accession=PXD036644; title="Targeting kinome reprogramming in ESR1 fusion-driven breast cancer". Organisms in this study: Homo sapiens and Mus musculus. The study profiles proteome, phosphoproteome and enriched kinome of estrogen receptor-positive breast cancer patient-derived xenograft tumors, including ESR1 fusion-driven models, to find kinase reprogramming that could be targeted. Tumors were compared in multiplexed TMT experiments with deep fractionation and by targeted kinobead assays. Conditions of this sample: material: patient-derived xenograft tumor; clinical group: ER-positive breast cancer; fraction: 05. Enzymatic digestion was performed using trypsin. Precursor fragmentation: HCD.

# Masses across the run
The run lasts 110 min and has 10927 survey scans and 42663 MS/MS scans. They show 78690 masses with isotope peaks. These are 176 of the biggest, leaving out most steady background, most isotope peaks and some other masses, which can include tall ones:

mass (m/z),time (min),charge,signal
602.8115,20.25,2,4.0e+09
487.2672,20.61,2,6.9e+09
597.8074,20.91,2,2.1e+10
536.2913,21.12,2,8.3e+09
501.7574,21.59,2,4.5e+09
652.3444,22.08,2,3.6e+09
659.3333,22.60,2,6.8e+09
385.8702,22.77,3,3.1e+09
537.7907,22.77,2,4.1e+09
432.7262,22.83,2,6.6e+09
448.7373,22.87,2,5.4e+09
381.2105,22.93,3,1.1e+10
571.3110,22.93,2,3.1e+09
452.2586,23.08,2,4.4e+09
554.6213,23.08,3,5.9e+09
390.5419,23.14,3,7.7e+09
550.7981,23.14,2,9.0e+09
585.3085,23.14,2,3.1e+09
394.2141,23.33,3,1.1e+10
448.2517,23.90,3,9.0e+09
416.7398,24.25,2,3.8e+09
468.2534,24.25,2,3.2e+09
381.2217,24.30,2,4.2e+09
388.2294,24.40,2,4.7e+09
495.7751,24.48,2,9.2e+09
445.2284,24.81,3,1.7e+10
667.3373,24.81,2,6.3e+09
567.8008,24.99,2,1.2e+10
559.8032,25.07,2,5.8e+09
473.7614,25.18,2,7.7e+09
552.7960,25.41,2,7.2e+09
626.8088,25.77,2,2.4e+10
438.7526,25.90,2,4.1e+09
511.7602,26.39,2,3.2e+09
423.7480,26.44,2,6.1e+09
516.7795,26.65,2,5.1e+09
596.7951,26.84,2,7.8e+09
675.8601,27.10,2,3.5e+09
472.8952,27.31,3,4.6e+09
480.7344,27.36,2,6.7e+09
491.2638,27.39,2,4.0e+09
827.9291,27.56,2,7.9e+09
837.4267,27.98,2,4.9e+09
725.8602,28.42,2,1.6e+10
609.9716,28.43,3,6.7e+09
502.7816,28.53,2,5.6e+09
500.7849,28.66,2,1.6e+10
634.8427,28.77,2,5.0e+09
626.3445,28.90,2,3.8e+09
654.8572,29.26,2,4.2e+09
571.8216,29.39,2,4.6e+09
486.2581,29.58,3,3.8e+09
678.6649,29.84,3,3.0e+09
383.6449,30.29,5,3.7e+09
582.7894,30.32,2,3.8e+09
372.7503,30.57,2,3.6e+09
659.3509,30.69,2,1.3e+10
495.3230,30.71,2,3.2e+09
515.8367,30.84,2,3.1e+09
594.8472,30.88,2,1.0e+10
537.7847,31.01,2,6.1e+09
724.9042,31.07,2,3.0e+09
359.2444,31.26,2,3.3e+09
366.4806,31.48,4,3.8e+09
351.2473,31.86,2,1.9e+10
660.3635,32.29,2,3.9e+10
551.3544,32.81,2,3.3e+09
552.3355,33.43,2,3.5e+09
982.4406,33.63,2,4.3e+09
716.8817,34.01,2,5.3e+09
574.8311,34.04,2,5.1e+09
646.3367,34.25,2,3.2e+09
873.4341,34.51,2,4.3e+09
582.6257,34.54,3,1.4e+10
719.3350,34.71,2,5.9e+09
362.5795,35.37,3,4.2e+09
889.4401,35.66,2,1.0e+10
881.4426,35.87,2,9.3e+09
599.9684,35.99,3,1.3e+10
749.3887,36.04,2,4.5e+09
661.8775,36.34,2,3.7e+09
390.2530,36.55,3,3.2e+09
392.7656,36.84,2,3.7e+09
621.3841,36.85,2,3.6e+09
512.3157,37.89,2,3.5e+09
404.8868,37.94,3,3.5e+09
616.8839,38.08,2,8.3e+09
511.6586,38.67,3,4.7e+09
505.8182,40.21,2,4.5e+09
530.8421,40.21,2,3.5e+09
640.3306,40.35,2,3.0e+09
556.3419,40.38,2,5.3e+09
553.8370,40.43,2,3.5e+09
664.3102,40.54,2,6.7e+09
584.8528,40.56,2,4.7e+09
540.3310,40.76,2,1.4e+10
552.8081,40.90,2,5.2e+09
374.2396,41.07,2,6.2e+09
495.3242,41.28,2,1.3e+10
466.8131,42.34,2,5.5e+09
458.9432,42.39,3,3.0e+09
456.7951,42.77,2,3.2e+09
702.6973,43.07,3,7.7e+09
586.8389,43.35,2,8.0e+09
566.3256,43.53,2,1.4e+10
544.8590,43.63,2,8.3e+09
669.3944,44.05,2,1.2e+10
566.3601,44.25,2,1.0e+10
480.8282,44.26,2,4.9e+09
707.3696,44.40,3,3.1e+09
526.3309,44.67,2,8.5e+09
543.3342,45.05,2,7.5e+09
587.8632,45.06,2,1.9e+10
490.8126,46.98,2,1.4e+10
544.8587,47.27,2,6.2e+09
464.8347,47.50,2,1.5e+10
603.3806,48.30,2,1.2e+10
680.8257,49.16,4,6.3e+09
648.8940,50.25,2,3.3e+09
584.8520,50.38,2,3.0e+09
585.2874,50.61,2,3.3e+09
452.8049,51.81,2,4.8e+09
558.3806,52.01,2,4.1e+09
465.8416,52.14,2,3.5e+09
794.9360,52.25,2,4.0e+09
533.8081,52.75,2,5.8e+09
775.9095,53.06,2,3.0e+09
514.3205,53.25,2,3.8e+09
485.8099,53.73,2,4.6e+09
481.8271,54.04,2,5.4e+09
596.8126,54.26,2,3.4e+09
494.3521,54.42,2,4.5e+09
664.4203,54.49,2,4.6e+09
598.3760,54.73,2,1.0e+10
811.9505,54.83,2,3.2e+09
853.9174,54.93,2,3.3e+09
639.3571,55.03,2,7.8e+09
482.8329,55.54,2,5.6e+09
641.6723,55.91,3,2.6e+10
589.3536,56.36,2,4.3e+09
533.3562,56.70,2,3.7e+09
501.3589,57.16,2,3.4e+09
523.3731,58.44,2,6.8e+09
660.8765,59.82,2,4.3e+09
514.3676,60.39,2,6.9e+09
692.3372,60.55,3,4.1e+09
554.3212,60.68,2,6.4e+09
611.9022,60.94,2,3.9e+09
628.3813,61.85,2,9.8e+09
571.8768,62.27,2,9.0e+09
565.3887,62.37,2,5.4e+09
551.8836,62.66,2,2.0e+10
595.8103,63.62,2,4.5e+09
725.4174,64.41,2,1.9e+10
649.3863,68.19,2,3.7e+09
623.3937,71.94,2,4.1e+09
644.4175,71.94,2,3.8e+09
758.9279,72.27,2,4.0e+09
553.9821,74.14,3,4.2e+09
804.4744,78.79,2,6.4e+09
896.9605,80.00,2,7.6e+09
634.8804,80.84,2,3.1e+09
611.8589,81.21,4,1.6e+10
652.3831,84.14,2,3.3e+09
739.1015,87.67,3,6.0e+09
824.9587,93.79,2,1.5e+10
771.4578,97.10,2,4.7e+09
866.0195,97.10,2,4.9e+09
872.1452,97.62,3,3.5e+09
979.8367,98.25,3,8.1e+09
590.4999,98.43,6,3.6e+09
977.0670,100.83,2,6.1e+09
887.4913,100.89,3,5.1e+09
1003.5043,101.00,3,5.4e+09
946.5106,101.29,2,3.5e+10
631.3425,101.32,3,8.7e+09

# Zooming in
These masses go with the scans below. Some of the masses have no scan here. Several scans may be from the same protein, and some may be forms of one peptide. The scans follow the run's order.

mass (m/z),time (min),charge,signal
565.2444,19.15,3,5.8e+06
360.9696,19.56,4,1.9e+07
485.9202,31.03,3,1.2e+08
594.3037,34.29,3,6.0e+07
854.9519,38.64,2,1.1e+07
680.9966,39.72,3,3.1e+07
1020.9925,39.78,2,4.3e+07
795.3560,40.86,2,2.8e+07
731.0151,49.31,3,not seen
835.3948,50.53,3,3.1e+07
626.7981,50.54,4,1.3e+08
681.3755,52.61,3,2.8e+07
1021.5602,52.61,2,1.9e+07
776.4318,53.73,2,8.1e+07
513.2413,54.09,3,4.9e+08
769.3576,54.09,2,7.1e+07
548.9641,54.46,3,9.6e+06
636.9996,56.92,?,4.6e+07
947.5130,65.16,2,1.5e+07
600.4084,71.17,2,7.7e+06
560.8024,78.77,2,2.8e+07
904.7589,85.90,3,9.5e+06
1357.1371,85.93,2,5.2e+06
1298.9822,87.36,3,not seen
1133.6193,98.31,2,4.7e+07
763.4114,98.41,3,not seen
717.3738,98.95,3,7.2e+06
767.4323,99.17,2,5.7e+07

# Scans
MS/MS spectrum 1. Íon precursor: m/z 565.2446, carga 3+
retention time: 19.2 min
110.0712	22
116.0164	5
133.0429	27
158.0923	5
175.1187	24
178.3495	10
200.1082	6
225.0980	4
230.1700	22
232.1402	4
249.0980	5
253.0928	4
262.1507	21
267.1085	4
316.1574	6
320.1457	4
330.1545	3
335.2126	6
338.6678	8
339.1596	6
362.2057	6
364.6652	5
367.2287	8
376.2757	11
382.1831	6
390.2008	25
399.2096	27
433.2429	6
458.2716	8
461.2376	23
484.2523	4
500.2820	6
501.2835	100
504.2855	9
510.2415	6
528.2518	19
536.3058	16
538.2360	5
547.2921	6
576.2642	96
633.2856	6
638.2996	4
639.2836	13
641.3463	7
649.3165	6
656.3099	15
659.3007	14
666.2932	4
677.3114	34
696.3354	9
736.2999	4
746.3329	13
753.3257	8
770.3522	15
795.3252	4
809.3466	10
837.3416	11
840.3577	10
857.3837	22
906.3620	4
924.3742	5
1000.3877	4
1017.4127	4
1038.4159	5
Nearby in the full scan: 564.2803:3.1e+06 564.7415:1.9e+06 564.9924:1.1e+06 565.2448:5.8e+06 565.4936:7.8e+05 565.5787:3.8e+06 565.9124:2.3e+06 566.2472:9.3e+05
Annotated peaks:
175.1187  y1+
262.1507  y2+
399.2096  y3+
200.1082  y3++
528.2518  y4+
656.3099  y5+
770.3522  y6+
857.3837  y7+
1017.4127  y8+
390.2008  b1+
461.2376  b2+
576.2642  b3+
677.3114  b4+
837.3416  b5+
924.3742  b6+
1038.4159  b7+
158.0923  y1-NH3+
382.1831  y3-NH3+
510.2415  y4-H2O+
638.2996  y5-H2O+
639.2836  y5-NH3+
320.1457  y5-NH3++
753.3257  y6-NH3+
840.3577  y7-NH3+
1000.3877  y8-NH3+
659.3007  b4-H2O+
906.3620  b6-H2O+
362.2057  a1+
433.2429  a2+
649.3165  a4+
809.3466  a5+
225.0980  HS internal
249.0980  EH-H2O internal
267.1085  EH internal
110.0712  H immonium
133.0429  C(cam) immonium
230.1700  cleaved tag
Peptide candidates: {"(+229.16)-C(+57.02)ADTC(+57.02)SNQEHSR": "99%"}
From: Mucin-5AC (MUC5AC, P98088)

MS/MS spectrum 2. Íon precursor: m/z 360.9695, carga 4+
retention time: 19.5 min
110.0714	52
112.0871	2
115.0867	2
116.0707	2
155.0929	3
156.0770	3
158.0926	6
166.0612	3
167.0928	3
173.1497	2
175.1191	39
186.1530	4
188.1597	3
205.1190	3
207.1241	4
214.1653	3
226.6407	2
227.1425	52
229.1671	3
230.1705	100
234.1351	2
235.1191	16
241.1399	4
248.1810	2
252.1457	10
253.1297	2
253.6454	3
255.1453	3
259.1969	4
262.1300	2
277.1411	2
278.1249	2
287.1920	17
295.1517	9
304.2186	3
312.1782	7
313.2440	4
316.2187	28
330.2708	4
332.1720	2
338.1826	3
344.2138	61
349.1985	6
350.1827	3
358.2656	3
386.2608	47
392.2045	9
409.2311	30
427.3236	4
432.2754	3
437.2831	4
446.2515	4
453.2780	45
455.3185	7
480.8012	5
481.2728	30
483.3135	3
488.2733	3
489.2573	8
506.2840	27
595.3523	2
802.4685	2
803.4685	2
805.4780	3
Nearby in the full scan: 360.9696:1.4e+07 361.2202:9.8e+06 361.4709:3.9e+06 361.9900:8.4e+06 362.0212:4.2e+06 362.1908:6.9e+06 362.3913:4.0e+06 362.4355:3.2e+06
Annotated peaks:
175.1191  y1+
312.1782  y2+
409.2311  y3+
205.1190  y3++
506.2840  y4+
253.6454  y4++
432.2754  y5++
480.8012  y6++
287.1920  b1+
344.2138  b2+
481.2728  b3+
241.1399  b3++
158.0926  y1-NH3+
295.1517  y2-NH3+
392.2045  y3-NH3+
488.2733  y4-H2O+
489.2573  y4-NH3+
259.1969  a1+
316.2187  a2+
453.2780  a3+
207.1241  HP-CO internal
235.1191  HP internal
332.1720  PPH internal
427.3236  PK(+229.16)-CO internal
455.3185  PK(+229.16) internal
110.0714  H immonium
112.0871  R-NH3 immonium
230.1705  cleaved tag
Peptide candidates: {"(+229.16)-GGHPK(+229.16)PPHR": "99%"}
From: Splicing factor, proline- and glutamine-rich (SFPQ, P23246)

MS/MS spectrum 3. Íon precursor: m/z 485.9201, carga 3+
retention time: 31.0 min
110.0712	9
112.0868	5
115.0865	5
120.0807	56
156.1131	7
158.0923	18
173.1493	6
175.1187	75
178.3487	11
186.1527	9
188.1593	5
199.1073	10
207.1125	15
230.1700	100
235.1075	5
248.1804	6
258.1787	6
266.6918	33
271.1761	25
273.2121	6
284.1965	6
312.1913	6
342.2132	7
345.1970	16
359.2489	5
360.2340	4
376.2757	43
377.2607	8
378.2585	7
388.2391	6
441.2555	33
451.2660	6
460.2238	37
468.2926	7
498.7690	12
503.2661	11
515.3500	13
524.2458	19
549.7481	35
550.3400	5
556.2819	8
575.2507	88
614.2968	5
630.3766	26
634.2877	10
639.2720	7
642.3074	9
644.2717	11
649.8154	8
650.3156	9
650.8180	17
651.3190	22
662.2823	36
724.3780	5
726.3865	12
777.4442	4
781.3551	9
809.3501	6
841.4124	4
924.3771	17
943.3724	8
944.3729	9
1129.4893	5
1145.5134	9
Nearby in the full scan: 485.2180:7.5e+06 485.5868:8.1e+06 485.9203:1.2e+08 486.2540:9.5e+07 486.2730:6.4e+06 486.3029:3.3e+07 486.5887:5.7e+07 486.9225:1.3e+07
Annotated peaks:
376.2757  y1+
266.6918  y2++
441.2555  y5++
498.7690  y6++
556.2819  y7++
345.1970  b1+
460.2238  b2+
575.2507  b3+
662.2823  b4+
809.3501  b5+
924.3771  b6+
359.2489  y1-NH3+
515.3500  y2-NH3+
258.1787  y2-NH3++
630.3766  y3-NH3+
777.4442  y4-NH3+
644.2717  b4-H2O+
634.2877  a4+
781.3551  a5+
207.1125  SF-CO internal
235.1075  SF internal
112.0868  R-NH3 immonium
120.0807  F immonium
230.1700  cleaved tag
Peptide candidates: {"(+229.16)-DDDSFDRK(+229.16)": "99%"}
From: Melanophilin (MLPH, Q9BV36)

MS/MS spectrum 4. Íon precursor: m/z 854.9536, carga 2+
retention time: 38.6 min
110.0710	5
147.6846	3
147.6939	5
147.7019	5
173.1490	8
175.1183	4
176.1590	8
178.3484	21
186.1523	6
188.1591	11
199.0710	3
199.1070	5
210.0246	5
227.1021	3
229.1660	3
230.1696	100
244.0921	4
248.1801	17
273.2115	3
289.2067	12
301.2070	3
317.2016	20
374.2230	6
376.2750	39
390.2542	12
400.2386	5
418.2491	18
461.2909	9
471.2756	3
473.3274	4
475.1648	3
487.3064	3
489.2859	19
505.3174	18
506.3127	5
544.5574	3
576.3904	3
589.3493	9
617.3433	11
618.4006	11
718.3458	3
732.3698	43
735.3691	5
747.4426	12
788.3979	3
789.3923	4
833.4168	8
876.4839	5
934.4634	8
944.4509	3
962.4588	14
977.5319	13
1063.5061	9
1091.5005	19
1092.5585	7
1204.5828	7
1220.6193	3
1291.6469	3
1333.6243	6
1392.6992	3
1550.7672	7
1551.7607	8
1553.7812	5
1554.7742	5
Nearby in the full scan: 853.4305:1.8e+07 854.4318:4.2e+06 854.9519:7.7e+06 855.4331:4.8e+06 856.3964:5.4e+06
Annotated peaks:
376.2750  y1+
505.3174  y2+
618.4006  y3+
747.4426  y4+
876.4839  y5+
977.5319  y6+
1092.5585  y7+
1220.6193  y8+
1291.6469  y9+
1392.6992  y10+
317.2016  b1+
418.2491  b2+
489.2859  b3+
617.3433  b4+
732.3698  b5+
833.4168  b6+
962.4588  b7+
1091.5005  b8+
1204.5828  b9+
1333.6243  b10+
487.3064  y2-H2O+
400.2386  b2-H2O+
471.2756  b3-H2O+
944.4509  b7-H2O+
289.2067  a1+
390.2542  a2+
461.2909  a3+
589.3493  a4+
934.4634  a7+
1063.5061  a8+
244.0921  QD internal
475.1648  DTEE internal
230.1696  cleaved tag
Peptide candidates: {"(+229.16)-STAQDTEELEK(+229.16)": "99%"}
From: Protein LYRIC (MTDH, Q86UE4)

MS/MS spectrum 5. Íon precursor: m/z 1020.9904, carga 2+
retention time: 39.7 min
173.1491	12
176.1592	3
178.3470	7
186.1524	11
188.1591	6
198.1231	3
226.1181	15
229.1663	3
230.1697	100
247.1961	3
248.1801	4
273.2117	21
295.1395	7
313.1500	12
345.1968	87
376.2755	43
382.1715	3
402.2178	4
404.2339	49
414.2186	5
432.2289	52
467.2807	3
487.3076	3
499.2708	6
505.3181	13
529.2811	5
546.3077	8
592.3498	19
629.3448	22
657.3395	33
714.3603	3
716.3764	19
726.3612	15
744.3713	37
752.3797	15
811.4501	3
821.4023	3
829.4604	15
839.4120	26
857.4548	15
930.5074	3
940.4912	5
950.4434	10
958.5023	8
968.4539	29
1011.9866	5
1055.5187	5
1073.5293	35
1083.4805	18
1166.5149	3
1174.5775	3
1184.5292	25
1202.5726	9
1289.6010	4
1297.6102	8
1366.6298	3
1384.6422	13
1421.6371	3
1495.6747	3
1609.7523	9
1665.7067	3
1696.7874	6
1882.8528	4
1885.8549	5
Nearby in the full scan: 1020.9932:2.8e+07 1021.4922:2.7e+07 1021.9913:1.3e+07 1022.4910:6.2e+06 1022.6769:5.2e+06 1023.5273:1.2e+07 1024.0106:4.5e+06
Annotated peaks:
376.2755  y1+
505.3181  y2+
592.3498  y3+
752.3797  y4+
839.4120  y5+
968.4539  y6+
1083.4805  y7+
1184.5292  y8+
1297.6102  y9+
1384.6422  y10+
1609.7523  y12+
1696.7874  y13+
345.1968  b1+
432.2289  b2+
529.2811  b3+
657.3395  b4+
744.3713  b5+
857.4548  b6+
958.5023  b7+
1073.5293  b8+
1202.5726  b9+
1289.6010  b10+
1665.7067  b13+
487.3076  y2-H2O+
821.4023  y5-H2O+
950.4434  y6-H2O+
1166.5149  y8-H2O+
1366.6298  y10-H2O+
1495.6747  y11-NH3+
414.2186  b2-H2O+
726.3612  b5-H2O+
940.4912  b7-H2O+
1055.5187  b8-H2O+
404.2339  a2+
629.3448  a4+
716.3764  a5+
829.4604  a6+
930.5074  a7+
1174.5775  a9+
1011.9866  prec-H2O++
198.1231  PQ-CO internal
226.1181  PQ internal
295.1395  SPQ-H2O internal
313.1500  SPQ internal
230.1697  cleaved tag
Peptide candidates: {"(+229.16)-DSPQSLTDESC(+57.02)SEK(+229.16)": "99%"}
From: Melanophilin (MLPH, Q9BV36)

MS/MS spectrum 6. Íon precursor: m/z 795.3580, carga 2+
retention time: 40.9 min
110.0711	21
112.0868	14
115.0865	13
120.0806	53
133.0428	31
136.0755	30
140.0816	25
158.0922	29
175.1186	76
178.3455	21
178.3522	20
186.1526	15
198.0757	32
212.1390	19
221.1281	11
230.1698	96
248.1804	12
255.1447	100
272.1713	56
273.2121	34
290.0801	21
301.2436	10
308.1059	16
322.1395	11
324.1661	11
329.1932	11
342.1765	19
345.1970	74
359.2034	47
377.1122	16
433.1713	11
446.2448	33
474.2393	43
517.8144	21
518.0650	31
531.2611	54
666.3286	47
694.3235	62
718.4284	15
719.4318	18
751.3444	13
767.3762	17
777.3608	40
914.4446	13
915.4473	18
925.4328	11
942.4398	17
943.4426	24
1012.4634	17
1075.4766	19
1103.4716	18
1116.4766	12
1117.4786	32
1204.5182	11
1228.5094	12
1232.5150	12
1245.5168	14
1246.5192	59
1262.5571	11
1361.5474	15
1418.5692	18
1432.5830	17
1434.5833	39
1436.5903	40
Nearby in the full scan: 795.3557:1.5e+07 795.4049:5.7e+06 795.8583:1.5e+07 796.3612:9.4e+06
Annotated peaks:
175.1186  y1+
272.1713  y2+
359.2034  y3+
1116.4766  y9+
1245.5168  y10+
345.1970  b1+
474.2393  b2+
531.2611  b3+
694.3235  b4+
942.4398  b6+
158.0922  y1-NH3+
255.1447  y2-NH3+
342.1765  y3-NH3+
777.3608  b5-H2O+
446.2448  a2+
666.3286  a4+
914.4446  a6+
290.0801  C(+57.02)E internal
308.1059  FC(+57.02) internal
322.1395  GYT internal
377.1122  C(+57.02)ES internal
112.0868  R-NH3 immonium
120.0806  F immonium
133.0428  C(cam) immonium
136.0755  Y immonium
230.1698  cleaved tag
Peptide candidates: {"(+229.16)-DEGYTFC(+57.02)ESPR": "99%"}
From: Mucin-5AC (MUC5AC, P98088)

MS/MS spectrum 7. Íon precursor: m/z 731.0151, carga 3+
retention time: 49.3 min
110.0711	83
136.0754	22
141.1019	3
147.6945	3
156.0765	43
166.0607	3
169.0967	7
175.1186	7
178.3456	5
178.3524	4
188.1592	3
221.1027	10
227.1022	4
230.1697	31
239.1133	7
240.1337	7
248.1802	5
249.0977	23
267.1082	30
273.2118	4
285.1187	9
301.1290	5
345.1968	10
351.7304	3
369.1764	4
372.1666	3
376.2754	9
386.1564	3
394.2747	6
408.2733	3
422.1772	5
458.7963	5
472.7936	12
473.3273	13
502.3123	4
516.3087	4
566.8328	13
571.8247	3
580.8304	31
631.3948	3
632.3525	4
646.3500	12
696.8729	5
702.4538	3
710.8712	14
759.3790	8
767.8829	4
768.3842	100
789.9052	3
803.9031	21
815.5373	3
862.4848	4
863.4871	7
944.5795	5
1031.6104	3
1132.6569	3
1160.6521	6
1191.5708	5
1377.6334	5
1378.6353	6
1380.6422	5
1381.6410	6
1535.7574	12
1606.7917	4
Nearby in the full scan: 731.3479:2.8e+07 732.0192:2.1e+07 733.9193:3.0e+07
Annotated peaks:
156.0765  y1+
285.1187  y2+
422.1772  y3+
386.1564  y6++
345.1968  b1+
702.4538  b2+
351.7304  b2++
815.5373  b3+
408.2733  b3++
944.5795  b4+
472.7936  b4++
1031.6104  b5+
516.3087  b5++
1160.6521  b6+
580.8304  b6++
646.3500  b7++
710.8712  b8++
1535.7574  b9+
768.3842  b9++
1606.7917  b10+
803.9031  b10++
267.1082  y2-H2O+
571.8247  b6-H2O++
759.3790  b9-H2O++
1132.6569  a6+
301.1290  YH internal
372.1666  AYH internal
110.0711  H immonium
136.0754  Y immonium
230.1697  cleaved tag
Peptide candidates: {"(+229.16)-DK(+229.16)LESEMEDAYHEH": "99%"}
From: Splicing factor, proline- and glutamine-rich (SFPQ, P23246)

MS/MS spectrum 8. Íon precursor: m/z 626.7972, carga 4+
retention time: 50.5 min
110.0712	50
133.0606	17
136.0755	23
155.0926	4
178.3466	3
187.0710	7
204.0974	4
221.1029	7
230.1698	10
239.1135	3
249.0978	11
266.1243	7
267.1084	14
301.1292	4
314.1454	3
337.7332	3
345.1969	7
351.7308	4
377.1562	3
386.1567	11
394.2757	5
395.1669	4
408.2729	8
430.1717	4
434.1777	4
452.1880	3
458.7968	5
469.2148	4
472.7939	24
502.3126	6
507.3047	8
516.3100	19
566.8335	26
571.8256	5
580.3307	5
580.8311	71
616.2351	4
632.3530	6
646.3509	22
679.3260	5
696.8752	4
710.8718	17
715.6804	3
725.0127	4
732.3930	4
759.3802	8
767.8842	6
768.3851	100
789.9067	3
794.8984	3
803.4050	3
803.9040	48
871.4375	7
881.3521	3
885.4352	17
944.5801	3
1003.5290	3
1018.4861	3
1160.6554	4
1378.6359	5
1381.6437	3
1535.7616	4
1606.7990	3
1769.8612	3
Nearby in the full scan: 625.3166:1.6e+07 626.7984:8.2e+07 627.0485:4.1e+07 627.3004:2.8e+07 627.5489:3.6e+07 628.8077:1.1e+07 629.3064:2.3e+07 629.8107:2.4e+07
Against scan 7, the neutral mass is about 313.14 Da heavier. The peaks in common include scan 7's b6+, b6++, b7++, b8++, b9+, b9++, b10+ and b10++. Shifted by that mass: that scan's y1+ to 469.2148 (y4+ here).
Annotated peaks:
133.0606  y1+
204.0974  y2+
469.2148  y4+
345.1969  b1+
351.7308  b2++
408.2729  b3++
944.5801  b4+
472.7939  b4++
516.3100  b5++
1160.6554  b6+
580.8311  b6++
646.3509  b7++
710.8718  b8++
1535.7616  b9+
768.3851  b9++
1606.7990  b10+
803.9040  b10++
1769.8612  b11+
885.4352  b11++
1018.4861  b13++
679.3260  b13+++
725.0127  b14+++
187.0710  y2-NH3+
314.1454  y3-H2O+
452.1880  y4-NH3+
881.3521  y7-NH3+
507.3047  b5-H2O++
571.8256  b6-H2O++
759.3802  b9-H2O++
794.8984  b10-H2O++
239.1135  HE-CO internal
249.0978  HE-H2O internal
266.1243  HQ internal
267.1084  HE internal
301.1292  YH internal
377.1562  EHQ-H2O internal
395.1669  EHQ internal
430.1717  YHE internal
110.0712  H immonium
136.0755  Y immonium
230.1698  cleaved tag
Peptide candidates: {"(+229.16)-DK(+229.16)LESEMEDAYHEHQAN": "99%"}
From: Splicing factor, proline- and glutamine-rich (SFPQ, P23246)

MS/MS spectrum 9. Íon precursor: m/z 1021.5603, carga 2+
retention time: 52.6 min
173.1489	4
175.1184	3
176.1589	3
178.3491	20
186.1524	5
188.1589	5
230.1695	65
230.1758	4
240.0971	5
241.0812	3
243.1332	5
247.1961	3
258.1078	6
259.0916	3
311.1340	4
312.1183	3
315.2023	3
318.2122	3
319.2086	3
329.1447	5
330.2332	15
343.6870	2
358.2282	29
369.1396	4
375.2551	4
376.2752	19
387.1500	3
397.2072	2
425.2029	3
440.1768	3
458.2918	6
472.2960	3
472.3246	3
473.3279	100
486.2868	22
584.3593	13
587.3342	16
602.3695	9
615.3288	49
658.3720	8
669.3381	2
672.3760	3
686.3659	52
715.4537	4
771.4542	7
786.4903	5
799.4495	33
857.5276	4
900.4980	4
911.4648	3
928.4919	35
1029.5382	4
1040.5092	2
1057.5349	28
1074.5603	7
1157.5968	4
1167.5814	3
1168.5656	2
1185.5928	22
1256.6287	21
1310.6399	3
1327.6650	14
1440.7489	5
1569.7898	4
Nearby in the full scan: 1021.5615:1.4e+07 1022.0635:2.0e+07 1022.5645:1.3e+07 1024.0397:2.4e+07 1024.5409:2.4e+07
Annotated peaks:
376.2752  y1+
473.3279  y2+
602.3695  y3+
715.4537  y4+
786.4903  y5+
857.5276  y6+
358.2282  b1+
486.2868  b2+
615.3288  b3+
686.3659  b4+
799.4495  b5+
928.4919  b6+
1057.5349  b7+
1185.5928  b8+
1256.6287  b9+
1327.6650  b10+
1440.7489  b11+
1569.7898  b12+
584.3593  y3-H2O+
669.3381  b4-NH3+
911.4648  b6-NH3+
1040.5092  b7-NH3+
1167.5814  b8-H2O+
1168.5656  b8-NH3+
1310.6399  b10-NH3+
330.2332  a1+
458.2918  a2+
587.3342  a3+
658.3720  a4+
771.4542  a5+
900.4980  a6+
1029.5382  a7+
1157.5968  a8+
240.0971  QE-H2O internal
241.0812  EE-H2O internal
243.1332  LE internal
258.1078  QE internal
259.0916  EE internal
311.1340  QEA-H2O internal
329.1447  QEA internal
369.1396  EEQ-H2O internal
387.1500  EEQ internal
230.1695  cleaved tag
Peptide candidates: {"(+229.16)-QQEALEEQAALEPK(+229.16)": "99%"}
From: CDK5 regulatory subunit-associated protein 3 (CDK5RAP3, Q96JB5)

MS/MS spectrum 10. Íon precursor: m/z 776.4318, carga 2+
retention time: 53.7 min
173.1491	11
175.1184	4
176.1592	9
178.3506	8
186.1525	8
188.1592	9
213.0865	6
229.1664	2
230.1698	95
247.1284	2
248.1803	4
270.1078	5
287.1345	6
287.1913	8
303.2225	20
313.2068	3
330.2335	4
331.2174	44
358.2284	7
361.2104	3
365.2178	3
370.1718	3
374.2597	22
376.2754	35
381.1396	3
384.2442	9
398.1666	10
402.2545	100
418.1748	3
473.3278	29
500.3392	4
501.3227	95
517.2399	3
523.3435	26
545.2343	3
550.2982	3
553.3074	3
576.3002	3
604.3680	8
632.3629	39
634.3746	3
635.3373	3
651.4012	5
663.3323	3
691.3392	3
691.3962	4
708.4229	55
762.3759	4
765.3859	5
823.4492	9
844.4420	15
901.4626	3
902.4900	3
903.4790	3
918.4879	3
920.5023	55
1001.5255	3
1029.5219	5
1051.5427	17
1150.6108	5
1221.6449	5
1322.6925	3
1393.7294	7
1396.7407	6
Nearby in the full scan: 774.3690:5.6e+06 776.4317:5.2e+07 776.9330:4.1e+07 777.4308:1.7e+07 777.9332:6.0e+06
Annotated peaks:
376.2754  y1+
523.3435  y2+
651.4012  y3+
708.4229  y4+
823.4492  y5+
920.5023  y6+
1051.5427  y7+
1150.6108  y8+
1221.6449  y9+
331.2174  b1+
402.2545  b2+
501.3227  b3+
632.3629  b4+
844.4420  b6+
901.4626  b7+
1029.5219  b8+
634.3746  y3-NH3+
691.3962  y4-NH3+
902.4900  y6-H2O+
903.4790  y6-NH3+
384.2442  b2-H2O+
303.2225  a1+
374.2597  a2+
473.3278  a3+
604.3680  a4+
1001.5255  a8+
213.0865  PD internal
270.1078  PDG internal
398.1666  PDGQ internal
545.2343  PDGQF internal
230.1698  cleaved tag
Peptide candidates: {"(+229.16)-TAVMPDGQFK(+229.16)": "99%"}
From: Peroxiredoxin-1 (Prdx1, P35700, Mus musculus)

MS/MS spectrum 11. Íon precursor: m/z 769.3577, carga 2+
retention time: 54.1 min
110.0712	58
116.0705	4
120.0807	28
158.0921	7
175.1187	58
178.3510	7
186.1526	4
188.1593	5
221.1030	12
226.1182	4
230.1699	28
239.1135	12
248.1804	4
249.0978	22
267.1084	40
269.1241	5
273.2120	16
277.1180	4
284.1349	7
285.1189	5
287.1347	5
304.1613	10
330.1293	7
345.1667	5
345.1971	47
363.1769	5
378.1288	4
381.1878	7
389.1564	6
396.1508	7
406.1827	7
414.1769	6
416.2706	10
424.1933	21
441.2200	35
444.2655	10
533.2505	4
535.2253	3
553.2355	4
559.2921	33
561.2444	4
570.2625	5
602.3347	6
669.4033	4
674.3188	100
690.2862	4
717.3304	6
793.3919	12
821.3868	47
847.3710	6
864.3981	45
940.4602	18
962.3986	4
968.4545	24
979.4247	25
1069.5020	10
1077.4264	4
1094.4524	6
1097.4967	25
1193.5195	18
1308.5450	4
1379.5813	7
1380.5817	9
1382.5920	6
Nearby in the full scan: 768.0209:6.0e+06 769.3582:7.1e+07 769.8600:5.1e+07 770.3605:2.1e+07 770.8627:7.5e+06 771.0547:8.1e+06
Annotated peaks:
175.1187  y1+
304.1613  y2+
441.2200  y3+
570.2625  y4+
717.3304  y5+
864.3981  y6+
979.4247  y7+
1094.4524  y8+
1193.5195  y9+
345.1971  b1+
444.2655  b2+
559.2921  b3+
674.3188  b4+
821.3868  b5+
968.4545  b6+
1097.4967  b7+
158.0921  y1-NH3+
287.1347  y2-NH3+
424.1933  y3-NH3+
553.2355  y4-NH3+
847.3710  y6-NH3+
962.3986  y7-NH3+
1077.4264  y8-NH3+
416.2706  a2+
793.3919  a5+
940.4602  a6+
1069.5020  a7+
239.1135  EH-CO internal
249.0978  EH-H2O internal
267.1084  EH internal
277.1180  FE internal
330.1293  VDD internal
378.1288  DDF internal
396.1508  EHE internal
414.1769  FEH internal
561.2444  FFEH internal
110.0712  H immonium
120.0807  F immonium
230.1699  cleaved tag
Peptide candidates: {"(+229.16)-DVDDFFEHER": "99%"}
From: Sorting nexin-6 (SNX6, Q9UNH7)

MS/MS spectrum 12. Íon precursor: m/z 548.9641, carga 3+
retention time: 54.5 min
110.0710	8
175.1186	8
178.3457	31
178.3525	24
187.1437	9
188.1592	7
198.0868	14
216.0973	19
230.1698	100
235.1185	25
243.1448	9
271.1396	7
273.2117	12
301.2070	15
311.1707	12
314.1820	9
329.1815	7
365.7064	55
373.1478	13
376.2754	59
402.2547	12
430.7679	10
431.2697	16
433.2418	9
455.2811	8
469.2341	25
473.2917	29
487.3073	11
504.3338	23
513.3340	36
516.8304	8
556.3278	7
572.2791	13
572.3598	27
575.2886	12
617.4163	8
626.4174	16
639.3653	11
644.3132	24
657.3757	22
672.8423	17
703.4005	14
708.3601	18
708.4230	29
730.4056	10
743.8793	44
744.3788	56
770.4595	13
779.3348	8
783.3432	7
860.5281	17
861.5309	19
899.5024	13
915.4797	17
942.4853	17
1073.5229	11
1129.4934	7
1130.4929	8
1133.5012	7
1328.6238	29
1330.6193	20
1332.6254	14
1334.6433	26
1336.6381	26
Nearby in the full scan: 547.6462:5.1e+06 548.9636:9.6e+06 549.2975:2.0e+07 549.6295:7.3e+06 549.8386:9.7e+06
Annotated peaks: none made
Peptide candidates: none found

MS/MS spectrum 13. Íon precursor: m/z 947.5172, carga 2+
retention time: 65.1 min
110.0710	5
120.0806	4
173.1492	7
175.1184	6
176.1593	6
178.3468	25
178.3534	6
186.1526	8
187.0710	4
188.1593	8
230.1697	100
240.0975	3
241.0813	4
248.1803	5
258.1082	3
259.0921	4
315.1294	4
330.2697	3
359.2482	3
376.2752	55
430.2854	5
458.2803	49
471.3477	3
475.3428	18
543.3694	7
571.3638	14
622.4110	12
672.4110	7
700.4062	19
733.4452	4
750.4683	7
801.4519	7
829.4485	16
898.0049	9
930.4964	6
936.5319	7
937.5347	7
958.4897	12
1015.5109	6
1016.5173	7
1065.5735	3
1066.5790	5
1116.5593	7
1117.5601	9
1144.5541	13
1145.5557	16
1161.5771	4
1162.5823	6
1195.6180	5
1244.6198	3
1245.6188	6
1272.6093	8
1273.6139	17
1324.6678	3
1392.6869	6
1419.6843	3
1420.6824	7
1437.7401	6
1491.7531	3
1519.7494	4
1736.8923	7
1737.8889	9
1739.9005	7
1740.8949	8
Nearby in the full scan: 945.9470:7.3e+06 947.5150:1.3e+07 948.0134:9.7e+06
Annotated peaks:
376.2752  y1+
475.3428  y2+
622.4110  y3+
750.4683  y4+
936.5319  y6+
1065.5735  y7+
458.2803  b1+
571.3638  b2+
700.4062  b3+
829.4485  b4+
958.4897  b5+
1015.5109  b6+
1144.5541  b7+
1272.6093  b8+
1419.6843  b9+
359.2482  y1-NH3+
733.4452  y4-NH3+
430.2854  a1+
543.3694  a2+
672.4110  a3+
801.4519  a4+
930.4964  a5+
1116.5593  a7+
1244.6198  a8+
187.0710  EG internal
240.0975  EQ-H2O internal
241.0813  EE-H2O internal
258.1082  EQ internal
259.0921  EE internal
315.1294  GEQ internal
120.0806  F immonium
230.1697  cleaved tag
937.5347  y6+ isotope
1016.5173  b6+ isotope
1117.5601  a7+ isotope
1145.5557  b7+ isotope
Peptide candidates: {"(+229.16)-K(+100.02)LEEEGEQFVK(+229.16)": "90%"}
From: Sterol carrier protein 2 (SCP2, P22307)

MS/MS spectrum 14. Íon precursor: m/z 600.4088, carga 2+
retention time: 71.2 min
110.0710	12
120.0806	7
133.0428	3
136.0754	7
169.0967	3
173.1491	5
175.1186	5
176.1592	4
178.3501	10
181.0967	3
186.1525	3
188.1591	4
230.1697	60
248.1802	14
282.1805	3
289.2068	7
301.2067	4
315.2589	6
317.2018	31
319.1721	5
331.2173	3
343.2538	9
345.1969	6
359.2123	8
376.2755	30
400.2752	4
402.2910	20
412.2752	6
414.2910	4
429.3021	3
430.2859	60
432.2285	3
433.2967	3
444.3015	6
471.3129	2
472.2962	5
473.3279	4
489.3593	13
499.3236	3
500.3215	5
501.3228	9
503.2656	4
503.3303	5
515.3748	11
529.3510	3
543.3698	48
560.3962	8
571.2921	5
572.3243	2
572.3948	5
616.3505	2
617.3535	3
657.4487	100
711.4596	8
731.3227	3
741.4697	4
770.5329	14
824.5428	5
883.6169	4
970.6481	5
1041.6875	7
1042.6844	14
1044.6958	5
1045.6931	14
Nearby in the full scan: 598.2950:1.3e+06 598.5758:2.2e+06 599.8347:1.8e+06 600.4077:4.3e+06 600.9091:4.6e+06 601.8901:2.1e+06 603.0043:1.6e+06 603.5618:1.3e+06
Annotated peaks:
376.2755  y1+
489.3593  y2+
560.3962  y3+
657.4487  y4+
770.5329  y5+
883.6169  y6+
317.2018  b1+
430.2859  b2+
543.3698  b3+
711.4596  b5+
824.5428  b6+
412.2752  b2-H2O+
289.2068  a1+
402.2910  a2+
515.3748  a3+
169.0967  PA internal
282.1805  IPA internal
230.1697  cleaved tag
Peptide candidates: {"(+229.16)-SIIPALK(+229.16)": "99%"}
From: Lysophospholipid acyltransferase 5 (LPCAT3, Q6P1A2)

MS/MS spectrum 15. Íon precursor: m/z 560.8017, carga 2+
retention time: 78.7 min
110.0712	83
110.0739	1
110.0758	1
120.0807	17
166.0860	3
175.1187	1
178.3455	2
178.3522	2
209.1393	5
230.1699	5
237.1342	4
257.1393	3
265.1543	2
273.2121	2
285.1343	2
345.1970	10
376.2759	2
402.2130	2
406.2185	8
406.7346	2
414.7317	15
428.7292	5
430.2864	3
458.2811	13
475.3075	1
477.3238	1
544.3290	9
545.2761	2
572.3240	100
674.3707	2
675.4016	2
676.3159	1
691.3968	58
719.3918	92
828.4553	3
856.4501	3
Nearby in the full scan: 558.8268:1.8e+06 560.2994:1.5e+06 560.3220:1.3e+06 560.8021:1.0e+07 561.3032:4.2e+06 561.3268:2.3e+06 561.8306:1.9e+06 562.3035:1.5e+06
Annotated peaks:
166.0860  y1+
265.1543  y2+
402.2130  y3+
345.1970  b1+
458.2811  b2+
572.3240  b3+
719.3918  b4+
856.4501  b5+
428.7292  b5++
430.2864  a2+
544.3290  a3+
691.3968  a4+
828.4553  a5+
209.1393  HV-CO internal
237.1342  HV internal
257.1393  FH-CO internal
285.1343  FH internal
110.0712  H immonium
120.0807  F immonium
230.1699  cleaved tag
Peptide candidates: {"(+229.16)-DLNFHVF": "98%"}
From: Sorting nexin-6 (SNX6, Q9UNH7)

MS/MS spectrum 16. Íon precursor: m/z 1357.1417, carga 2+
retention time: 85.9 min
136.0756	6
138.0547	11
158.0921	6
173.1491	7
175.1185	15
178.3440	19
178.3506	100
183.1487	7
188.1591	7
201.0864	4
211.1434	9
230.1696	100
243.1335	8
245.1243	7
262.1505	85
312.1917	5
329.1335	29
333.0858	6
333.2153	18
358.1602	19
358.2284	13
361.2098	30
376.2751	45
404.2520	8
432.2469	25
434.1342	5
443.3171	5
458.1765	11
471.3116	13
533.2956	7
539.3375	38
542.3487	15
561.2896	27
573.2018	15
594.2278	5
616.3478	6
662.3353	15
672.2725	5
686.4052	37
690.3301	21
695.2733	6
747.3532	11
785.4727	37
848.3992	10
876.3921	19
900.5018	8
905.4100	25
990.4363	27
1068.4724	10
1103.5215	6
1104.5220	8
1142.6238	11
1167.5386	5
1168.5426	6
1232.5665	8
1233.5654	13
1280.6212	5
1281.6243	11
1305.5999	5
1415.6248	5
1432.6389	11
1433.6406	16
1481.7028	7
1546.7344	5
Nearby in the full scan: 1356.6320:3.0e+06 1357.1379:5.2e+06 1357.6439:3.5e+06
Annotated peaks:
175.1185  y1+
262.1505  y2+
594.2278  y5+
695.2733  y6+
905.4100  y8+
1068.4724  y9+
1167.5386  y10+
1280.6212  y11+
361.2098  b1+
432.2469  b2+
561.2896  b3+
690.3301  b4+
747.3532  b5+
876.3921  b6+
990.4363  b7+
1103.5215  b8+
1232.5665  b9+
1432.6389  b11+
158.0921  y1-NH3+
245.1243  y2-NH3+
1415.6248  b11-NH3+
333.2153  a1+
404.2520  a2+
533.2956  a3+
662.3353  a4+
848.3992  a6+
312.1917  PIT internal
333.0858  C(+57.02)GD internal
434.1342  TC(+57.02)GD internal
136.0756  Y immonium
230.1696  cleaved tag
1104.5220  b8+ isotope
1168.5426  y10+ isotope
1233.5654  b9+ isotope
1281.6243  y11+ isotope
1433.6406  b11+ isotope
Peptide candidates: {"(+229.16)-MAEEGENLEAEIVYPITC(+57.02)GDSR as its M+1 isotope": "99%"}
From: Glucocorticoid modulatory element-binding protein 2 (GMEB2, Q9UKD1)

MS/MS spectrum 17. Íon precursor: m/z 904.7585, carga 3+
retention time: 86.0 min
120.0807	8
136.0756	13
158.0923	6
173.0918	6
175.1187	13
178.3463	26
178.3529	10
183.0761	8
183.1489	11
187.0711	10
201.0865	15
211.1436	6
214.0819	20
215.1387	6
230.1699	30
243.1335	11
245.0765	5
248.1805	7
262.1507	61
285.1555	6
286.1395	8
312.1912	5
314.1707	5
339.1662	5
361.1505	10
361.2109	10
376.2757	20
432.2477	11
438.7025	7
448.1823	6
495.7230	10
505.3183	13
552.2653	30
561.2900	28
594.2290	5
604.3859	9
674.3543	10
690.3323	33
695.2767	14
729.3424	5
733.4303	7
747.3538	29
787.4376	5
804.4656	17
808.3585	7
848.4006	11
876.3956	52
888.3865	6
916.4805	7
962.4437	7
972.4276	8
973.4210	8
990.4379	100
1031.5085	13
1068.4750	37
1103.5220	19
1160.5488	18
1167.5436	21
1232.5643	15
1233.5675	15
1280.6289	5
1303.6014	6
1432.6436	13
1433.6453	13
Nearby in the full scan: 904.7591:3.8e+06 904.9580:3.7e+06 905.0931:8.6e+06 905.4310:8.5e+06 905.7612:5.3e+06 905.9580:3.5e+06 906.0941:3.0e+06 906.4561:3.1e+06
Annotated peaks:
175.1187  y1+
262.1507  y2+
594.2290  y5+
695.2767  y6+
808.3585  y7+
1068.4750  y9+
1167.5436  y10+
1280.6289  y11+
361.2109  b1+
432.2477  b2+
561.2900  b3+
690.3323  b4+
747.3538  b5+
876.3956  b6+
990.4379  b7+
1103.5220  b8+
1232.5643  b9+
1303.6014  b10+
1432.6436  b11+
158.0923  y1-NH3+
888.3865  y8-NH3+
729.3424  b5-H2O+
972.4276  b7-H2O+
973.4210  b7-NH3+
848.4006  a6+
962.4437  a7+
173.0918  AE-CO internal
183.0761  AE-H2O internal
183.1489  PI-CO internal
187.0711  EG internal
201.0865  AE internal
211.1436  PI internal
215.1387  IT internal
243.1335  LE internal
312.1912  PIT internal
314.1707  LEA internal
136.0756  Y immonium
230.1699  cleaved tag
1233.5675  b9+ isotope
1433.6453  b11+ isotope
Peptide candidates: {"(+229.16)-MAEEGENLEAEIVYPITC(+57.02)GDSR": "99%"}
From: Glucocorticoid modulatory element-binding protein 2 (GMEB2, Q9UKD1)

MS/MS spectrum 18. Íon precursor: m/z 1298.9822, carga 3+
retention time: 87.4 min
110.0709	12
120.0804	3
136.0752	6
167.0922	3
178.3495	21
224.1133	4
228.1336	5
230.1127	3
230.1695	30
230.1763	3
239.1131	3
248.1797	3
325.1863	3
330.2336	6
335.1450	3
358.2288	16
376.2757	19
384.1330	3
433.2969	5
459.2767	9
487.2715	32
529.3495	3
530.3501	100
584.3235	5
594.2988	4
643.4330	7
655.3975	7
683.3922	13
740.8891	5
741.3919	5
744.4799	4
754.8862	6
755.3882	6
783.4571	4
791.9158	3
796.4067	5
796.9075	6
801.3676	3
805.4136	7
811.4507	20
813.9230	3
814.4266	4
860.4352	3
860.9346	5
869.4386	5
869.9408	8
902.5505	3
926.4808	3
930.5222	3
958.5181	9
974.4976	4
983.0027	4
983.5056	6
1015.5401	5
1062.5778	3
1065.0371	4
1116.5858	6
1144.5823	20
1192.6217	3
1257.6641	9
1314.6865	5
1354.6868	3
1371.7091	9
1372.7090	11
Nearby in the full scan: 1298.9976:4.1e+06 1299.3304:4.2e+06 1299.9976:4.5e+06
Annotated peaks:
376.2757  y1+
433.2969  y2+
530.3501  y3+
643.4330  y4+
744.4799  y5+
902.5505  y7+
1062.5778  y8+
1354.6868  y10+
358.2288  b1+
487.2715  b2+
584.3235  b3+
683.3922  b4+
811.4507  b5+
958.5181  b6+
1015.5401  b7+
1144.5823  b8+
1257.6641  b9+
1314.6865  b10+
1371.7091  b11+
754.8862  b12++
805.4136  b13++
869.4386  b14++
983.0027  b16++
796.4067  b13-H2O++
860.4352  b14-H2O++
860.9346  b14-NH3++
974.4976  b16-NH3++
330.2336  a1+
459.2767  a2+
655.3975  a4+
783.4571  a5+
930.5222  a6+
1116.5858  a8+
228.1336  VQ internal
230.1127  TQ internal
239.1131  HT internal
325.1863  PVQ internal
110.0709  H immonium
120.0804  F immonium
136.0752  Y immonium
230.1695  cleaved tag
755.3882  b12++ isotope
796.9075  b13-H2O++ isotope
869.9408  b14++ isotope
983.5056  b16++ isotope
1372.7090  b11+ isotope
Peptide candidates: {"(+229.16)-QEPVQFGEIGGHTQINYVQWYEC(+57.02)GTTIPGK(+229.16)": "99%"}
From: ABI family member 3 binding protein (Abi3bp, A0A338P6S8, Mus musculus)

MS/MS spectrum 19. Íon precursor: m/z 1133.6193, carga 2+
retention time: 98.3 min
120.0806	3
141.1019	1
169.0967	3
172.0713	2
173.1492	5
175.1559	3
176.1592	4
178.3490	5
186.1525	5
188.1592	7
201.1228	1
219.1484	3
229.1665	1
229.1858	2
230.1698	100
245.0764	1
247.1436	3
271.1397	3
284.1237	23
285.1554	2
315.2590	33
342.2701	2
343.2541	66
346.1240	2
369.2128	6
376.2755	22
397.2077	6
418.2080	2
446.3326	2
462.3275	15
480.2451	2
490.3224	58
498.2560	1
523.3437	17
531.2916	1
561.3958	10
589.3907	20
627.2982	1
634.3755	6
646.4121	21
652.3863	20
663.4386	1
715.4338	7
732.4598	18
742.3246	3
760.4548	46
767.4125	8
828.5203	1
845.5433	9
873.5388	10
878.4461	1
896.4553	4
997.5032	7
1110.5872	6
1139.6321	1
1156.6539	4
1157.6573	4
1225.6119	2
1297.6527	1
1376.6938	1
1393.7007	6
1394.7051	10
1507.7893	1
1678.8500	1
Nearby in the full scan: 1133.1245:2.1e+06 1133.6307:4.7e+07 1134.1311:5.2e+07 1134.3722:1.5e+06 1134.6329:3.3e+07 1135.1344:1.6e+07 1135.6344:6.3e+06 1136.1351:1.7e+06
Annotated peaks:
376.2755  y1+
523.3437  y2+
652.3863  y3+
767.4125  y4+
896.4553  y5+
997.5032  y6+
1110.5872  y7+
1225.6119  y8+
1393.7007  y10+
343.2541  b1+
490.3224  b2+
589.3907  b3+
646.4121  b4+
760.4548  b5+
873.5388  b6+
1156.6539  b9+
634.3755  y3-H2O+
878.4461  y5-H2O+
1139.6321  b9-NH3+
315.2590  a1+
462.3275  a2+
561.3958  a3+
732.4598  a5+
845.5433  a6+
141.1019  PA-CO internal
169.0967  PA internal
172.0713  GN internal
219.1484  FV-CO internal
245.0764  ED internal
247.1436  FV internal
271.1397  VGN internal
284.1237  PAD internal
285.1554  GNL internal
346.1240  TED internal
397.2077  LPAD internal
418.2080  FVGN internal
498.2560  PADIT internal
627.2982  PADITE internal
120.0806  F immonium
230.1698  cleaved tag
1157.6573  b9+ isotope
1394.7051  y10+ isotope
Peptide candidates: {"(+229.16)-LFVGNLPADITEDEFK(+229.16)": "99%"}
From: Splicing factor, proline- and glutamine-rich (SFPQ, P23246)

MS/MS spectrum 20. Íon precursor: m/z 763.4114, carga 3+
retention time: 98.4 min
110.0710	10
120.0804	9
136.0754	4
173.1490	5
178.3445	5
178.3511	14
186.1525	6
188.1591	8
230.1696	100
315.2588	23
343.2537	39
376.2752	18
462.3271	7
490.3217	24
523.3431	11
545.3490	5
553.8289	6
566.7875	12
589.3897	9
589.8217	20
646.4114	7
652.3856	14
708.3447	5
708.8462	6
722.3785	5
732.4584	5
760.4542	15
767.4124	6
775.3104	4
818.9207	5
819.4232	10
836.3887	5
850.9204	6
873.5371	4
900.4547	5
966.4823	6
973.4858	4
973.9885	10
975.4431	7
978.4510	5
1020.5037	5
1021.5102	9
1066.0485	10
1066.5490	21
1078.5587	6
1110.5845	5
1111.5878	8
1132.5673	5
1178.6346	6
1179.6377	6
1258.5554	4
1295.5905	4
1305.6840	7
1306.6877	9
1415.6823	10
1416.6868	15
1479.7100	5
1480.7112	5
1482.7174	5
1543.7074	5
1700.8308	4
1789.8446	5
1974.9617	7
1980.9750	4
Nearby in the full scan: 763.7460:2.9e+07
Compared with scan 19, the neutral mass is about 21.99 Da heavier. Recurring here: scan 19's b4+, b5+, b6+, y1+, y2+, y3+, y4+ and y7+. Shifted by that mass: that scan's b9+ to 1178.6346, y10+ to 1415.6823.
Annotated peaks:
376.2752  y1+
523.3431  y2+
652.3856  y3+
767.4124  y4+
1110.5845  y7+
1415.6823  y10+
708.3447  y10++
973.4858  y15++
343.2537  b1+
490.3217  b2+
589.3897  b3+
646.4114  b4+
760.4542  b5+
873.5371  b6+
1178.6346  b9+
315.2588  a1+
462.3271  a2+
732.4584  a5+
120.0804  F immonium
230.1696  cleaved tag
708.8462  y10++ isotope
973.9885  y15++ isotope
1179.6377  b9+ isotope
1416.6868  y10+ isotope
Peptide candidates: {"(+229.16)-LFVGNLPADITEDEFK(+229.16) and a sodium ion in place of a proton (+21.982 Da), position not fixed by the fragments": "90%"}
From: Splicing factor, proline- and glutamine-rich (SFPQ, P23246)

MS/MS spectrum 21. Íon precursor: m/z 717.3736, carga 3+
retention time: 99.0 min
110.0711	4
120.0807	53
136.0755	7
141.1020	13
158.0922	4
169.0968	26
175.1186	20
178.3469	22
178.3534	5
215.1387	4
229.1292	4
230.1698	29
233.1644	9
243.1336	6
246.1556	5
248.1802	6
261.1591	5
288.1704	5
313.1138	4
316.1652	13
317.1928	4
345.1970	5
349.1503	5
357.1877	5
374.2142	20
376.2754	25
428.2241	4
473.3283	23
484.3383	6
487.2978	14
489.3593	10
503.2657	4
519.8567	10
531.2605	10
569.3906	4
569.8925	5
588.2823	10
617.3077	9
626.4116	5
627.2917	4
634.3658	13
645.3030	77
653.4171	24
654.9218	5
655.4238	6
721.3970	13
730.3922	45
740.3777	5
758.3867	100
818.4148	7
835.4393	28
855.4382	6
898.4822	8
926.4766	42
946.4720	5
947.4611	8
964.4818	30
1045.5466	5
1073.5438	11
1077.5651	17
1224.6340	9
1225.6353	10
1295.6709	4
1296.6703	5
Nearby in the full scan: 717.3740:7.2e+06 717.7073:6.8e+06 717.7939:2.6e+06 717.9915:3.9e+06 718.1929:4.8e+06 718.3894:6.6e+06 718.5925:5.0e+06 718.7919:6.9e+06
Annotated peaks:
175.1186  y1+
246.1556  y2+
317.1928  y3+
374.2142  y4+
487.2978  y5+
634.3658  y6+
721.3970  y7+
835.4393  y8+
964.4818  y9+
1077.5651  y10+
1224.6340  y11+
1295.6709  y12+
345.1970  b1+
531.2605  b3+
588.2823  b4+
645.3030  b5+
758.3867  b6+
855.4382  b7+
926.4766  b8+
1073.5438  b9+
158.0922  y1-NH3+
229.1292  y2-NH3+
357.1877  y4-NH3+
818.4148  y8-NH3+
946.4720  y9-H2O+
947.4611  y9-NH3+
627.2917  b5-H2O+
740.3777  b6-H2O+
503.2657  a3+
617.3077  a5+
730.3922  a6+
898.4822  a8+
1045.5466  a9+
141.1020  PA-CO internal
169.0968  PA internal
215.1387  LE-CO internal
233.1644  FL-CO internal
243.1336  LE internal
261.1591  FL internal
316.1652  PAF internal
349.1503  NSF internal
120.0807  F immonium
230.1698  cleaved tag
1225.6353  y11+ isotope
1296.6703  y12+ isotope
Peptide candidates: {"(+229.16)-DGEGGLPAFLENSFIGAAR": "99%"}
From: U8 snoRNA-decapping enzyme (Nudt16, Q6P3D0, Mus musculus)

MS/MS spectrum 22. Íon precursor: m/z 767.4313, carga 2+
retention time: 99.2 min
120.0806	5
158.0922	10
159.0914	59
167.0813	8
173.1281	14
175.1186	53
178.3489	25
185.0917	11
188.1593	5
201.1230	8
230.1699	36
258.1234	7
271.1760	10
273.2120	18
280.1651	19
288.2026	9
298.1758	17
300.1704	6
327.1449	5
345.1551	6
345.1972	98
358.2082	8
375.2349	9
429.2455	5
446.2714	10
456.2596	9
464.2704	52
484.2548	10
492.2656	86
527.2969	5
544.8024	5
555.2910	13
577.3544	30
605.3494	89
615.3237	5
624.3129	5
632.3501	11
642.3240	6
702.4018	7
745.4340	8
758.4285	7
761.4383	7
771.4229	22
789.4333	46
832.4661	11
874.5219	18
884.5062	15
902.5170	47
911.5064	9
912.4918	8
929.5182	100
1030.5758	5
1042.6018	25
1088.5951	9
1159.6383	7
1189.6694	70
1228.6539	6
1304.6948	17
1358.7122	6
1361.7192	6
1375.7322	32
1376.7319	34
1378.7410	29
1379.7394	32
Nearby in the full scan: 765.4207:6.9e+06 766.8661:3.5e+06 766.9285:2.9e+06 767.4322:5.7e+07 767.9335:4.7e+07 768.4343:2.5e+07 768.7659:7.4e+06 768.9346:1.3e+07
Annotated peaks:
175.1186  y1+
288.2026  y2+
375.2349  y3+
446.2714  y4+
632.3501  y5+
745.4340  y6+
832.4661  y7+
929.5182  y8+
1042.6018  y9+
1189.6694  y10+
345.1972  b1+
492.2656  b2+
605.3494  b3+
702.4018  b4+
789.4333  b5+
902.5170  b6+
1088.5951  b7+
1159.6383  b8+
158.0922  y1-NH3+
271.1760  y2-NH3+
358.2082  y3-NH3+
429.2455  y4-NH3+
615.3237  y5-NH3+
911.5064  y8-H2O+
912.4918  y8-NH3+
456.2596  y8-H2O++
771.4229  b5-H2O+
884.5062  b6-H2O+
1228.6539  b9-H2O+
464.2704  a2+
577.3544  a3+
761.4383  a5+
874.5219  a6+
758.4285  prec-H2O++
167.0813  PS-H2O internal
173.1281  SL-CO internal
185.0917  PS internal
201.1230  SL internal
258.1234  WA internal
280.1651  LPS-H2O internal
298.1758  LPS internal
300.1704  LW internal
327.1449  WAS-H2O internal
345.1551  WAS internal
484.2548  PSLW internal
555.2910  PSLWA internal
642.3240  PSLWAS internal
120.0806  F immonium
159.0914  W immonium
230.1699  cleaved tag
Peptide candidates: {"(+229.16)-DFLPSLWASIR": "99%"}
From: MMS19 nucleotide excision repair protein homolog (Mms19, Q9D071, Mus musculus)

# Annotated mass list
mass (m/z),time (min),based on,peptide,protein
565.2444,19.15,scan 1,(+229.16)-C(+57.02)ADTC(+57.02)SNQEHSR,MUC5AC
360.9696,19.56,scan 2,(+229.16)-GGHPK(+229.16)PPHR,SFPQ
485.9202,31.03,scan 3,(+229.16)-DDDSFDRK(+229.16),MLPH
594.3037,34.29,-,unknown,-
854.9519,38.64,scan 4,(+229.16)-STAQDTEELEK(+229.16),MTDH
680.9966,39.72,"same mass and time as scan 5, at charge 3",(+229.16)-DSPQSLTDESC(+57.02)SEK(+229.16),MLPH
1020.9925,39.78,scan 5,(+229.16)-DSPQSLTDESC(+57.02)SEK(+229.16),MLPH
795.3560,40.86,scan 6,(+229.16)-DEGYTFC(+57.02)ESPR,MUC5AC
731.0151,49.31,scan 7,(+229.16)-DK(+229.16)LESEMEDAYHEH,SFPQ
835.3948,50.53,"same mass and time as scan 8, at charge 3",(+229.16)-DK(+229.16)LESEMEDAYHEHQAN,SFPQ
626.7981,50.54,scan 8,(+229.16)-DK(+229.16)LESEMEDAYHEHQAN,SFPQ
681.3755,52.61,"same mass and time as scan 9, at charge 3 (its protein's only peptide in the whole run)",(+229.16)-QQEALEEQAALEPK(+229.16),CDK5RAP3 (rests on one peptide)
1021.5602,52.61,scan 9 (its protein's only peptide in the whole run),(+229.16)-QQEALEEQAALEPK(+229.16),CDK5RAP3 (rests on one peptide)
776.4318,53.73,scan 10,(+229.16)-TAVMPDGQFK(+229.16),Prdx1
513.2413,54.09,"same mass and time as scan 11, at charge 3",(+229.16)-DVDDFFEHER,SNX6
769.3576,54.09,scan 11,(+229.16)-DVDDFFEHER,SNX6
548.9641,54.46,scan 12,unknown,-
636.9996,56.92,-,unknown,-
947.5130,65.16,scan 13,(+229.16)-K(+100.02)LEEEGEQFVK(+229.16),SCP2
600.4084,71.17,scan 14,(+229.16)-SIIPALK(+229.16),LPCAT3
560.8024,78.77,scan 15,(+229.16)-DLNFHVF,SNX6
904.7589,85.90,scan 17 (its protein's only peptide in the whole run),(+229.16)-MAEEGENLEAEIVYPITC(+57.02)GDSR,GMEB2 (rests on one peptide)
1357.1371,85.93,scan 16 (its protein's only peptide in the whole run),(+229.16)-MAEEGENLEAEIVYPITC(+57.02)GDSR as its M+1 isotope,GMEB2 (rests on one peptide)
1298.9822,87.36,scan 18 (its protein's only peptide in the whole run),(+229.16)-QEPVQFGEIGGHTQINYVQWYEC(+57.02)GTTIPGK(+229.16),Abi3bp (rests on one peptide)
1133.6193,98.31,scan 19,(+229.16)-LFVGNLPADITEDEFK(+229.16),SFPQ
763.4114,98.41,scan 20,"(+229.16)-LFVGNLPADITEDEFK(+229.16) plus a sodium ion in place of a proton (+21.982 Da), site not determined",SFPQ
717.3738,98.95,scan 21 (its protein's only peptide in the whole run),(+229.16)-DGEGGLPAFLENSFIGAAR,Nudt16 (rests on one peptide)
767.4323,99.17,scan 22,(+229.16)-DFLPSLWASIR,Mms19

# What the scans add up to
- Scans 1 and 6: 2 peptides of Mucin-5AC (MUC5AC, P98088). These scans cover residues 351-362 and 1610-1620 of its 5654 residues.
- Scans 2, 7, 8, 19 and 20: 4 peptides of Splicing factor, proline- and glutamine-rich (SFPQ, P23246). These scans cover residues 228-236, 299-314 and 517-533 of its 707 residues.
- Scans 3 and 5: 2 peptides of Melanophilin (MLPH, Q9BV36). These scans cover residues 222-235 and 561-568 of its 600 residues.
- Scans 11 and 15: 2 peptides of Sorting nexin-6 (SNX6, Q9UNH7). These scans cover residues 160-166 and 205-214 of its 406 residues.